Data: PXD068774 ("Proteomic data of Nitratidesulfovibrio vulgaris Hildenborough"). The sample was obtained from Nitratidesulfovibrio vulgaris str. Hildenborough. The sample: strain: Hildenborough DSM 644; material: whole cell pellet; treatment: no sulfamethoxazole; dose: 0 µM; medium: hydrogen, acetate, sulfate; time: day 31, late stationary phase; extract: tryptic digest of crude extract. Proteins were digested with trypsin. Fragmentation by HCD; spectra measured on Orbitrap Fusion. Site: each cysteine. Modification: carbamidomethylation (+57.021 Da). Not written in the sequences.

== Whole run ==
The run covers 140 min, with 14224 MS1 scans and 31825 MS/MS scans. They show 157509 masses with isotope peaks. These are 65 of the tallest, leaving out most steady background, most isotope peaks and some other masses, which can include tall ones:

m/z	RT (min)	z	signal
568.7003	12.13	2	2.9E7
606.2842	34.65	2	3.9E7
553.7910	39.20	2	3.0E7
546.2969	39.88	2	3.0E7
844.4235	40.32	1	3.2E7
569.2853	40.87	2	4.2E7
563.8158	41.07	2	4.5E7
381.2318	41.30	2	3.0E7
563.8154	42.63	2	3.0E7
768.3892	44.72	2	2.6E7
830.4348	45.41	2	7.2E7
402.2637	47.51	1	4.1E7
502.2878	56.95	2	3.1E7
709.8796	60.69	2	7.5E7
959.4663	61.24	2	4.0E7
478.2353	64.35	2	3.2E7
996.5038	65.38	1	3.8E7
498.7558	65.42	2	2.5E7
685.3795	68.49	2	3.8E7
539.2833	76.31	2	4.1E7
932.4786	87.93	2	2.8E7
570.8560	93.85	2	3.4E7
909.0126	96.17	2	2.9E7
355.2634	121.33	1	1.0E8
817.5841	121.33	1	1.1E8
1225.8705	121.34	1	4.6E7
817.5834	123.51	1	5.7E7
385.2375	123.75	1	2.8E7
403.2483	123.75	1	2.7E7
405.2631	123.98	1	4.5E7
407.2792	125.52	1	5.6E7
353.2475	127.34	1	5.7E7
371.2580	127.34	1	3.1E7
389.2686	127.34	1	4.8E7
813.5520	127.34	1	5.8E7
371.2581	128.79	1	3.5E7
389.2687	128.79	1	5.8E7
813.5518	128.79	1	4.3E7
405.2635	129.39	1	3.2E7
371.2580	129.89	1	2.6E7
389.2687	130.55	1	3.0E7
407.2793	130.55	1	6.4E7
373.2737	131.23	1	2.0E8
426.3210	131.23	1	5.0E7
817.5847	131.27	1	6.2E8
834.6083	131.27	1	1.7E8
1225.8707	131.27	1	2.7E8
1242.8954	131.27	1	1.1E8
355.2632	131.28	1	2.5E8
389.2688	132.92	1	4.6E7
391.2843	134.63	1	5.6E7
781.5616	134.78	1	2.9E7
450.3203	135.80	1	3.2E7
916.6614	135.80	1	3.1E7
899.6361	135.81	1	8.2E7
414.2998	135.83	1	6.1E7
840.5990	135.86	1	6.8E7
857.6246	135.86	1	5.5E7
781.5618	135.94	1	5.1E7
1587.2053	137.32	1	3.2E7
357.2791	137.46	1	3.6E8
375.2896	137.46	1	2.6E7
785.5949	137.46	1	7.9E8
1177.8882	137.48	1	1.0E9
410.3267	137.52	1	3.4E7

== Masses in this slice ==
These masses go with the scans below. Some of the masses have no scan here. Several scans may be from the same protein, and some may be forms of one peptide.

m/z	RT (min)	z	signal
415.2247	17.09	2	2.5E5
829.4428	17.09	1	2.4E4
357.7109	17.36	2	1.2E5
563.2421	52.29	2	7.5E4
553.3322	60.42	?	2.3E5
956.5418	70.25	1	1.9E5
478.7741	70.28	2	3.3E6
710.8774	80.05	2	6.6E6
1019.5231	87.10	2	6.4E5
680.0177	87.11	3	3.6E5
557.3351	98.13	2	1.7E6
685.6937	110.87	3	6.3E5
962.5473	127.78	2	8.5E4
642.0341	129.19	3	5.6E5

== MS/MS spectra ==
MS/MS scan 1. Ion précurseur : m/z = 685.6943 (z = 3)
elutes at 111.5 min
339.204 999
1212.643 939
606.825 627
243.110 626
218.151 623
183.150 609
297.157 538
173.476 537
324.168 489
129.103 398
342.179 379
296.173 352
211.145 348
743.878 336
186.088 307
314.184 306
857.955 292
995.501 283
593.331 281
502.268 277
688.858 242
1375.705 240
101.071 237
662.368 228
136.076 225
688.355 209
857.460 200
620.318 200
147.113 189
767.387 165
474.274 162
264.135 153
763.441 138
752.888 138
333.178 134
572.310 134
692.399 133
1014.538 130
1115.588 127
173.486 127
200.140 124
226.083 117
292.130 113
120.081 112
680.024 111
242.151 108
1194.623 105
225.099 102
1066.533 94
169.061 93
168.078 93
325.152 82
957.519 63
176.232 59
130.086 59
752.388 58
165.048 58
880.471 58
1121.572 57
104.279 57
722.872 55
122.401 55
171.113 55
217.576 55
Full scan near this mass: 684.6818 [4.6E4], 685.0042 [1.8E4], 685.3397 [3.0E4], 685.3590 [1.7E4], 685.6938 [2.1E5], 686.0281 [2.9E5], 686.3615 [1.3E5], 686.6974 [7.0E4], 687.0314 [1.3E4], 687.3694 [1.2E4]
Assigned peaks:
339.204,internal-PIQ
1212.643,y12
606.825,y12(2+)
243.110,b3
218.151,y2
183.150,internal-PI-CO
324.168,b4-H2O
129.103,y1-H2O
342.179,b4
211.145,internal-PI
743.878,y14-NH3(2+)
186.088,b2
314.184,a4
857.955,y16(2+) iso1
593.331,y5
502.268,internal-PIQY
688.858,y13(2+) iso1
1375.705,y13
101.071,a1
662.368,b7-H2O
136.076,immonium Y
688.355,y13(2+)
857.460,y16(2+)
147.113,y1
264.135,internal-QY-CO
763.441,y7
333.178,y3
692.399,y6
1014.538,y10
1115.588,y11
200.140,y2-H2O
226.083,b3-NH3
292.130,internal-QY
120.081,immonium F
680.024,precursor-NH3(3+)
242.151,internal-IQ
1194.623,y12-H2O
225.099,b3-H2O
169.061,b2-NH3
168.078,b2-H2O
325.152,b4-NH3
957.519,y9
130.086,y1-NH3
752.388,y14(2+)
722.872,b15-H2O(2+)
171.113,internal-AV
Top candidate: QGGVPIQYPTGGHAVFIDAK
Estimated confidence: firm

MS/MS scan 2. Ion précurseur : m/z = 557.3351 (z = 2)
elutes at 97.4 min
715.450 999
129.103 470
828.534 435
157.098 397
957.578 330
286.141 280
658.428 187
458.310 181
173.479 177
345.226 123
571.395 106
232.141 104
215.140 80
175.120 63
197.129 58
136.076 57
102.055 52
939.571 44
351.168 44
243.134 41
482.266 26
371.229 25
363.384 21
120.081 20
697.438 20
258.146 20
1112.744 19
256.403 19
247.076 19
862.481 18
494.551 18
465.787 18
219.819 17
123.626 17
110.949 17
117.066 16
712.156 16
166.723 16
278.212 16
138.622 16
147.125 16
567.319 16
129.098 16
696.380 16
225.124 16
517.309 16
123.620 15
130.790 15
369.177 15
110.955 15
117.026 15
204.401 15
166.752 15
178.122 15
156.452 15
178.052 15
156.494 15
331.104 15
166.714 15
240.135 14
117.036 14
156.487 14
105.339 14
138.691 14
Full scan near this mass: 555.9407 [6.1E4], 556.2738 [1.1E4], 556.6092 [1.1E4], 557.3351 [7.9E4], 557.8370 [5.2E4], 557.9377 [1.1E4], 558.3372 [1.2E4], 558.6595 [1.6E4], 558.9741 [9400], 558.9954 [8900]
Assigned peaks:
715.450,y7
129.103,a2
828.534,y8
157.098,b2
957.578,y9
286.141,b3
658.428,y6
458.310,y4
345.226,y3
571.395,y5
232.141,y2
215.140,internal-EI-CO
175.120,y1
102.055,immonium E
939.571,y9-H2O
243.134,internal-EI
371.229,internal-IGSL
697.438,y7-H2O
258.146,a3
225.124,internal-EI-H2O
Top candidate: GVEIGSLLLGR
Estimated confidence: firm

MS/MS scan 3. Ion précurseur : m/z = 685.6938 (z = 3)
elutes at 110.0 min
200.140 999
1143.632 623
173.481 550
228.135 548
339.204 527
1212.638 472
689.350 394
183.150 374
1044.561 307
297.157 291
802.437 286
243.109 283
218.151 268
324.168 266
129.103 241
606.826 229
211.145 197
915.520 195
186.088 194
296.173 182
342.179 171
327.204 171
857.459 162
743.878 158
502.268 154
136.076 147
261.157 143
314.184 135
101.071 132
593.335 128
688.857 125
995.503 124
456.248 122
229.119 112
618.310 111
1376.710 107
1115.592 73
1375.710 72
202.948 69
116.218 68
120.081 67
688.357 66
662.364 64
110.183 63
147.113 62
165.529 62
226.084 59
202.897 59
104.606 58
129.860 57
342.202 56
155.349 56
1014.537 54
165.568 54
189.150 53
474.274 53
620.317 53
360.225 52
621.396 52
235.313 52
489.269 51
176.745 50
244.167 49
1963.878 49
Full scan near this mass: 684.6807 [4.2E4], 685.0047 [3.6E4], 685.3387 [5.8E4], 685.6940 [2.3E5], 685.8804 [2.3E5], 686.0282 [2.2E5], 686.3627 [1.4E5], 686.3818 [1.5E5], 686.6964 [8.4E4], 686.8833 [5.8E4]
Same precursor as scan 1, but 2 min earlier. The peaks in common include scan 1's y5, y10, y11, y12, y12(2+), y13, y13(2+) and y16(2+).
Assigned peaks:
200.140,y2-H2O
339.204,internal-PIQ
1212.638,y12
243.109,b3
218.151,y2
324.168,b4-H2O
129.103,y1-H2O
606.826,y12(2+)
186.088,b2
342.179,b4
857.459,y16(2+)
743.878,y14-NH3(2+)
502.268,internal-PIQY
136.076,immonium Y
314.184,a4
101.071,a1
593.335,y5
1376.710,y13 iso1
1115.592,y11
1375.710,y13
120.081,immonium F
688.357,y13(2+)
662.364,b7-H2O
147.113,y1
226.084,b3-NH3
1014.537,y10
Top candidate: QGGVPIQYPTGGHAVFIDAK
Estimated confidence: firm
Probably co-isolated: NIVELLAEEVNK/2 at m/z 685.88, with b2 228.135, y2 261.157, b3 327.204, y3 360.225, b4 456.248, y4 489.269, y5 618.310, y6 689.350, y7 802.437, y8 915.520, y9 1044.561, y10 1143.632

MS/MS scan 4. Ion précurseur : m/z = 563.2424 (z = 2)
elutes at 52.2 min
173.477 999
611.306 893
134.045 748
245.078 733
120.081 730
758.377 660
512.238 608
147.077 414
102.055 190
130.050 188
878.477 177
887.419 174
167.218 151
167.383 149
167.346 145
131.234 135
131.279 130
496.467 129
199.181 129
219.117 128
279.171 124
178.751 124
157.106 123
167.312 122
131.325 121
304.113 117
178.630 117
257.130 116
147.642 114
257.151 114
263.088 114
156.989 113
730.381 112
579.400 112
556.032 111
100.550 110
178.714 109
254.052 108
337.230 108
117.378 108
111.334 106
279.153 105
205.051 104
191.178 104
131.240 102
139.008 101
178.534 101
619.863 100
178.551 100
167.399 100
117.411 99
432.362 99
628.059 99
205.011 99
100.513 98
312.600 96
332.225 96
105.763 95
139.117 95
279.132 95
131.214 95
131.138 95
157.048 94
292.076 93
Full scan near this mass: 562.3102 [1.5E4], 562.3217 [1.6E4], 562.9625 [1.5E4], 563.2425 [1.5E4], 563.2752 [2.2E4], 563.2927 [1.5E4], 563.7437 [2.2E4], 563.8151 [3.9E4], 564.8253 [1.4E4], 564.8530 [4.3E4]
Assigned peaks: none
Top candidate: none found

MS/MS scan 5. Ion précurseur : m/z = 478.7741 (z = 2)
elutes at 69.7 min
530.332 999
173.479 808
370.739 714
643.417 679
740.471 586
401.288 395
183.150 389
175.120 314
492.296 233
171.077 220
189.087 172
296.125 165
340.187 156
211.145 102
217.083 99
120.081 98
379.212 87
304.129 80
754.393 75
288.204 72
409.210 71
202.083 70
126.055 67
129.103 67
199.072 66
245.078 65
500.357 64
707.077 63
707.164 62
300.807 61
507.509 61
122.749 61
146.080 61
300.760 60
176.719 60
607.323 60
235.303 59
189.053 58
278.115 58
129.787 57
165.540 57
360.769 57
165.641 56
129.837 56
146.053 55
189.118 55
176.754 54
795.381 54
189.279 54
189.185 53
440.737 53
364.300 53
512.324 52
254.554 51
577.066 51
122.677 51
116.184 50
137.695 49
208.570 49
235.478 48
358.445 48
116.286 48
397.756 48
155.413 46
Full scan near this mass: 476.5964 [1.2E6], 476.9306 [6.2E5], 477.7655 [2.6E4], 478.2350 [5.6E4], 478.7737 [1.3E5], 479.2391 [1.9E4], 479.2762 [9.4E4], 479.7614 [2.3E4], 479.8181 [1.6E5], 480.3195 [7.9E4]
Assigned peaks:
530.332,y4
370.739,y6(2+)
643.417,y5
740.471,y6
401.288,y3
183.150,internal-PL-CO
175.120,y1
189.087,a2
296.125,b3-H2O
340.187,internal-PLE
211.145,internal-PL
217.083,b2
288.204,y2
409.210,b4-H2O
199.072,b2-H2O
512.324,y4-H2O
Top candidate: ESPLELLR
Estimated confidence: firm

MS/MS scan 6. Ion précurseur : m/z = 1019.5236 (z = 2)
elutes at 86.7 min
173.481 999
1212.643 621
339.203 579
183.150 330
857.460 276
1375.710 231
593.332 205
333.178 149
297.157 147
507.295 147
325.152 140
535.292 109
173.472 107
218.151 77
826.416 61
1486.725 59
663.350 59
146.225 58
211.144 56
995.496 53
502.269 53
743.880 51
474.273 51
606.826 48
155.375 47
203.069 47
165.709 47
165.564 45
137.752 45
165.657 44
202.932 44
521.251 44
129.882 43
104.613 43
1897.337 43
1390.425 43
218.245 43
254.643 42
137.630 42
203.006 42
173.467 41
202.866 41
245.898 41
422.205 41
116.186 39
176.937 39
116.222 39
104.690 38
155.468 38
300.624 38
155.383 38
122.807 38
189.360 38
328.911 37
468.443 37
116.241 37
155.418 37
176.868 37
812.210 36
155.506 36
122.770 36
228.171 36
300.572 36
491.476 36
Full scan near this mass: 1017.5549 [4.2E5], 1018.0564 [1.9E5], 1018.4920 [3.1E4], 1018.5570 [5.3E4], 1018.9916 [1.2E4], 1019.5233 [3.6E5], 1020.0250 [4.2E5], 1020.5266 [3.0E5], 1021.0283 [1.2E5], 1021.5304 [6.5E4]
Against scan 3, this peptide measures about 17.03 Da lighter. Recurring here: scan 3's y2, y5, y12, y12(2+), y13 and y16(2+). Shifted by that mass: that scan's b4 to 325.152.
Assigned peaks:
1212.643,y12
339.203,internal-PIQ
857.460,y16(2+)
1375.710,y13
593.332,y5
333.178,y3
297.157,a4
507.295,a6
325.152,b4
535.292,b6
218.151,y2
826.416,b8
1486.725,y14-NH3
663.350,b7
502.269,internal-PIQY
743.880,y14-NH3(2+)
606.826,y12(2+)
521.251,internal-PTGGHA
422.205,b5
Top candidate: [Gln->pyro-Glu]-QGGVPIQYPTGGHAVFIDAK
Estimated confidence: good

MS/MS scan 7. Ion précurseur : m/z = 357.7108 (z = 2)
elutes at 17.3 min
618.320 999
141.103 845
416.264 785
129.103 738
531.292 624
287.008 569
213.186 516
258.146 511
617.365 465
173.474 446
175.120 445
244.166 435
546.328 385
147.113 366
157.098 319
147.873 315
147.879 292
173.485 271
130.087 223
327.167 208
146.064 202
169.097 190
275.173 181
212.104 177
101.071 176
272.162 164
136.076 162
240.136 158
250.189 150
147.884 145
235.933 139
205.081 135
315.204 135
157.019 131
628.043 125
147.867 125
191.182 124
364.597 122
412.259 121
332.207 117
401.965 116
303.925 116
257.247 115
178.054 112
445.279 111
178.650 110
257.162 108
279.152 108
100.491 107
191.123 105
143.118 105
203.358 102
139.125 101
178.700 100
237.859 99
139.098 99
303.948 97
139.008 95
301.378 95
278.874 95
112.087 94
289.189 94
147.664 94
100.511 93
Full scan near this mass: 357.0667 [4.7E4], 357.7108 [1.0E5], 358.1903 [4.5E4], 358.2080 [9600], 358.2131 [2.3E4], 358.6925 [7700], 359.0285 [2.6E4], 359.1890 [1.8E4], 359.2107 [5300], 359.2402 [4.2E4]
Assigned peaks:
141.103,a2
129.103,y1-H2O
258.146,y2-NH3
617.365,y6
546.328,y5
147.113,y1
130.087,y1-NH3
327.167,b4
169.097,b2
275.173,y2
101.071,immonium Q
272.162,internal-TGL
445.279,y4
257.162,y2-H2O
Top candidate: PATGLQK
Estimated confidence: firm

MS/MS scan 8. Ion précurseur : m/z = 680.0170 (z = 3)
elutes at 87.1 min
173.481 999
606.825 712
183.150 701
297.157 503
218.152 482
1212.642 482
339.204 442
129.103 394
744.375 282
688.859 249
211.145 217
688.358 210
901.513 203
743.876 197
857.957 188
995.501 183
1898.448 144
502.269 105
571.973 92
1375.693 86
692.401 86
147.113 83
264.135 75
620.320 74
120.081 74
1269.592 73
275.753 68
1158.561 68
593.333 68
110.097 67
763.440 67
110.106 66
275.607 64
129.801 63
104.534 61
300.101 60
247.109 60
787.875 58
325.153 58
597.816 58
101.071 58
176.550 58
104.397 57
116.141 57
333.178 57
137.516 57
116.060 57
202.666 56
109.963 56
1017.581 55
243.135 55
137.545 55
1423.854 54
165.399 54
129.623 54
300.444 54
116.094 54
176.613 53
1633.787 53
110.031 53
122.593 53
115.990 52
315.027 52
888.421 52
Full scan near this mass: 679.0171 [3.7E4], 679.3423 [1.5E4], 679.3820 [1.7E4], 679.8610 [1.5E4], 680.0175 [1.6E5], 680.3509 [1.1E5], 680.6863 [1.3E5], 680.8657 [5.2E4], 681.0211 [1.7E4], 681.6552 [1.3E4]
The same neutral mass as scan 6, in a different charge state and at about the same time. Recurring here: scan 6's b4, y2, y3, y5, y12, y12(2+) and y13.
Assigned peaks:
606.825,y12(2+)
297.157,a4
218.152,y2
1212.642,y12
339.204,internal-PIQ
129.103,y1-H2O
744.375,y14-NH3(2+) iso1
688.859,y13(2+) iso1
688.358,y13(2+)
743.876,y14-NH3(2+)
502.269,internal-PIQY
1375.693,y13
692.401,y6
147.113,y1
120.081,immonium F
593.333,y5
763.440,y7
325.153,b4
597.816,y12-H2O(2+)
101.071,immonium Q
333.178,y3
Top candidate: [Gln->pyro-Glu]-QGGVPIQYPTGGHAVFIDAK
Estimated confidence: good

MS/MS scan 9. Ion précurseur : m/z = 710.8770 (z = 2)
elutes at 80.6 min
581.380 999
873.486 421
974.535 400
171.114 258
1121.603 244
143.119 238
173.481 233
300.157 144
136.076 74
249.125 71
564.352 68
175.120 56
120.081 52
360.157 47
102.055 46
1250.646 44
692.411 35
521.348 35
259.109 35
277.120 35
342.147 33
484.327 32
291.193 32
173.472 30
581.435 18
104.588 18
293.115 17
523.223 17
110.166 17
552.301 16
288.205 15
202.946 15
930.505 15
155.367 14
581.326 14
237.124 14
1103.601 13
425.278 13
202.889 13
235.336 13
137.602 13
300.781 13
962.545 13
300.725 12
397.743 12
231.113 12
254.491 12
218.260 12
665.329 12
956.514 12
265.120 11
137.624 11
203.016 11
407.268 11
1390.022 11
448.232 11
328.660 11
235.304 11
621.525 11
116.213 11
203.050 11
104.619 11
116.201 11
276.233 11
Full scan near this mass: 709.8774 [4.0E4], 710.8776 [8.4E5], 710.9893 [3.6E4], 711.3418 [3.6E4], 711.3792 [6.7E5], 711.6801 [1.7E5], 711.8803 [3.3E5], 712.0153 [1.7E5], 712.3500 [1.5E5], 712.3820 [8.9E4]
Assigned peaks:
581.380,y5
873.486,y7
974.535,y8
171.114,b2
1121.603,y9
143.119,a2
300.157,b3
136.076,immonium Y
249.125,internal-FT
564.352,y5-NH3
175.120,y1
120.081,immonium F
102.055,immonium E
1250.646,y10
692.411,y6-H2O
259.109,internal-EF-H2O
277.120,internal-EF
484.327,y4
293.115,internal-YE
552.301,y9-H2O(2+)
288.205,y2
237.124,internal-TY-CO
1103.601,y9-H2O
231.113,internal-FT-H2O
265.120,internal-TY
407.268,internal-PPVL
Top candidate: GLEFTYEPPVLR
Estimated confidence: firm

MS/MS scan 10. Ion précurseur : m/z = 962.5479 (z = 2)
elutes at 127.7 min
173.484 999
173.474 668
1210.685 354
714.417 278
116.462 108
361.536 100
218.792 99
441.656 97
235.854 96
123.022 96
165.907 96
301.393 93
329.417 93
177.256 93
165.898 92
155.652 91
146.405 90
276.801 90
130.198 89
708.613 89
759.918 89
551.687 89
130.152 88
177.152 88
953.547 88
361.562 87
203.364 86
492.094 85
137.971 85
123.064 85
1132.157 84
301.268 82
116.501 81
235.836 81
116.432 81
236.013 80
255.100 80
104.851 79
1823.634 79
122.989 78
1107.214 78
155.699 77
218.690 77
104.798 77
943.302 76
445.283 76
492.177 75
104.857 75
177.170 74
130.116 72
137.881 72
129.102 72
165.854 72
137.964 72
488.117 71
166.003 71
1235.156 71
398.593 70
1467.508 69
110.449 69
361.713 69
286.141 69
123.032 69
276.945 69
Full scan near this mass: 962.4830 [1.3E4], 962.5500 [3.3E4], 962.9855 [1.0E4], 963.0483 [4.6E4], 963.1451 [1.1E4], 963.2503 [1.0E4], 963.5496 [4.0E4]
Assigned peaks:
1210.685,b12
714.417,y7
759.918,b16-H2O(2+)
953.547,precursor-H2O(2+)
445.283,y4
129.102,a2
286.141,b3
Top candidate: GVEIGSLLLGRDPATGLQK
Estimated confidence: tentative

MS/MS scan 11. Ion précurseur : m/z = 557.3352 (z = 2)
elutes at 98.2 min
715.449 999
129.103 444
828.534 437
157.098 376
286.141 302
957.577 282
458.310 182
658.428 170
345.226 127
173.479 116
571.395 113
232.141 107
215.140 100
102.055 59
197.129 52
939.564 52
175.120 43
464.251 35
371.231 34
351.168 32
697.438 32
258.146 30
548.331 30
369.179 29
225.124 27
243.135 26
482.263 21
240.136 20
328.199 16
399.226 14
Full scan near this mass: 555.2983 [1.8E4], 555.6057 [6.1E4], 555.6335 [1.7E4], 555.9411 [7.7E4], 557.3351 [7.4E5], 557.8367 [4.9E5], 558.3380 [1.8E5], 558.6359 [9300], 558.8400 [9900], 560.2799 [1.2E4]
The same precursor as scan 2. Shared peaks include scan 2's y2, y3, y4, y5, y6, y7, y8 and y9.
Assigned peaks:
715.449,y7
129.103,a2
828.534,y8
157.098,b2
286.141,b3
957.577,y9
458.310,y4
658.428,y6
345.226,y3
571.395,y5
232.141,y2
215.140,internal-EI-CO
102.055,immonium E
175.120,y1
371.231,a4
697.438,y7-H2O
258.146,a3
548.331,precursor-H2O(2+)
225.124,internal-EI-H2O
243.135,internal-EI
328.199,y3-NH3
399.226,b4
Top candidate: GVEIGSLLLGR
Estimated confidence: firm

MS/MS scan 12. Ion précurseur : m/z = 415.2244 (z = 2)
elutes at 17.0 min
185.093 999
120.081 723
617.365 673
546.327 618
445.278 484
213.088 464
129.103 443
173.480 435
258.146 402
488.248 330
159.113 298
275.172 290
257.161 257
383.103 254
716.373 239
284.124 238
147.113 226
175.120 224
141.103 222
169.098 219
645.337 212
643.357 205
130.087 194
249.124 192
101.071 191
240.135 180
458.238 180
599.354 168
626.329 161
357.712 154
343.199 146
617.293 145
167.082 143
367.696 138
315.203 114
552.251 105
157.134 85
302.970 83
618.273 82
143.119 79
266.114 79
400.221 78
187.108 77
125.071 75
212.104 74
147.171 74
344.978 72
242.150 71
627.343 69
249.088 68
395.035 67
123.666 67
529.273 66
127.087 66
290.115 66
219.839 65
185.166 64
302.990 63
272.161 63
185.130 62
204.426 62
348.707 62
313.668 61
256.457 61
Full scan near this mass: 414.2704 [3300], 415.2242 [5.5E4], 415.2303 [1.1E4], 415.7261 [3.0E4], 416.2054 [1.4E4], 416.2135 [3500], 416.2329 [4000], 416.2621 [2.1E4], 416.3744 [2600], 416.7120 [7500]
Compared with scan 7, this peptide measures about 115.03 Da heavier. Shared peaks include that scan's y1, y2, y4, y5 and y6. Shifted by that mass: scan 7's b2 to 284.124 (b3 here).
Assigned peaks:
185.093,a2
617.365,y6
546.327,y5
445.278,y4
213.088,b2
129.103,y1-H2O
258.146,y2-NH3
275.172,y2
257.161,y2-H2O
284.124,b3
147.113,y1
130.087,y1-NH3
101.071,immonium Q
599.354,y6-H2O
357.712,y7(2+)
343.199,internal-ATGL
266.114,b3-H2O
400.221,internal-TGLQ
272.161,internal-TGL
348.707,y7-H2O(2+)
Top candidate: DPATGLQK
Estimated confidence: firm

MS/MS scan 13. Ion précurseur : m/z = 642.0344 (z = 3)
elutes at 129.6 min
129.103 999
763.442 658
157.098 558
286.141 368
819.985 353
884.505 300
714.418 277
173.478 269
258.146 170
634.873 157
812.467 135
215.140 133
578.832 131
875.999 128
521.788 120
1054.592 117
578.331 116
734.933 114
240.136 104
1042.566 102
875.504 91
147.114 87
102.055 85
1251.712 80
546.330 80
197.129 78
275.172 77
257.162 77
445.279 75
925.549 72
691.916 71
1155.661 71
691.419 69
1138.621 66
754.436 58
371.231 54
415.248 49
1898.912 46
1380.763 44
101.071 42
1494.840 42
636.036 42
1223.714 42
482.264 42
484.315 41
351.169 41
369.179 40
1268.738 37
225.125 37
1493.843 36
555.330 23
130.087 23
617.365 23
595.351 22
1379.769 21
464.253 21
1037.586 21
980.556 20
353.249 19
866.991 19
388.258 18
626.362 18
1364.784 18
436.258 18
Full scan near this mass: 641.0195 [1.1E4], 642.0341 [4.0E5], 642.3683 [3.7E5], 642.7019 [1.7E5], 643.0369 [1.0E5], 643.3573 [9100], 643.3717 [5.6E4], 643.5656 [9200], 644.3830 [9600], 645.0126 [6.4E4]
Against scan 11, the neutral mass is about 810.43 Da heavier. The peaks in common include scan 11's b2 and b3. Shifted by that mass: that scan's y2 to 1042.566 (y10 here), y3 to 1155.661 (y11 here), y4 to 1268.738 (y12 here).
Assigned peaks:
129.103,a2
763.442,y15(2+)
157.098,b2
286.141,b3
819.985,y16(2+)
884.505,y17(2+)
714.418,y7
258.146,a3
634.873,y12(2+)
578.832,y11(2+) iso1
875.999,y17-NH3(2+)
521.788,y10(2+)
578.331,y11(2+)
734.933,y14(2+)
1042.566,y10
875.504,y17-H2O(2+)
147.114,y1
102.055,immonium E
1251.712,y12-NH3
546.330,y5
275.172,y2
257.162,y2-H2O
445.279,y4
691.916,y13(2+) iso1
1155.661,y11
691.419,y13(2+)
1138.621,y11-NH3
754.436,y15-H2O(2+)
371.231,y3-NH3
101.071,immonium Q
636.036,precursor-H2O(3+)
1268.738,y12
130.087,y1-NH3
617.365,y6
388.258,y3
626.362,y12-NH3(2+)
Top candidate: GVEIGSLLLGRDPATGLQK
Estimated confidence: firm

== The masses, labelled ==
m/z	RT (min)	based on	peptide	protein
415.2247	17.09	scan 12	DPATGLQK	tnaA
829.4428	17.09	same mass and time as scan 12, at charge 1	DPATGLQK	tnaA
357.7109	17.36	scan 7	PATGLQK	tnaA
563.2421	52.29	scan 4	not assigned	-
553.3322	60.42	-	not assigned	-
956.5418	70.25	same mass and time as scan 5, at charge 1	ESPLELLR	tnaA
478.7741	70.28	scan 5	ESPLELLR	tnaA
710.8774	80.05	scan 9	GLEFTYEPPVLR	tnaA
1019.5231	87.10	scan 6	[Gln->pyro-Glu]-QGGVPIQYPTGGHAVFIDAK	tnaA
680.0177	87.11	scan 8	[Gln->pyro-Glu]-QGGVPIQYPTGGHAVFIDAK	tnaA
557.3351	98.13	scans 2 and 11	GVEIGSLLLGR	tnaA
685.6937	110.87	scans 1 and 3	QGGVPIQYPTGGHAVFIDAK	tnaA
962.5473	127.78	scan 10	GVEIGSLLLGRDPATGLQK (uncertain)	tnaA, if the peptide is right
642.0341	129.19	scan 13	GVEIGSLLLGRDPATGLQK	tnaA

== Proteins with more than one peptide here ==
- Scans 1, 2, 3, 5, 6, 7, 8, 9, 11, 12 and 13: 7 peptides of Tryptophanase (tnaA, Q729Z3). These scans cover residues 336-355, 383-409 and 441-452 of its 462 residues. Scan 10 may belong here too.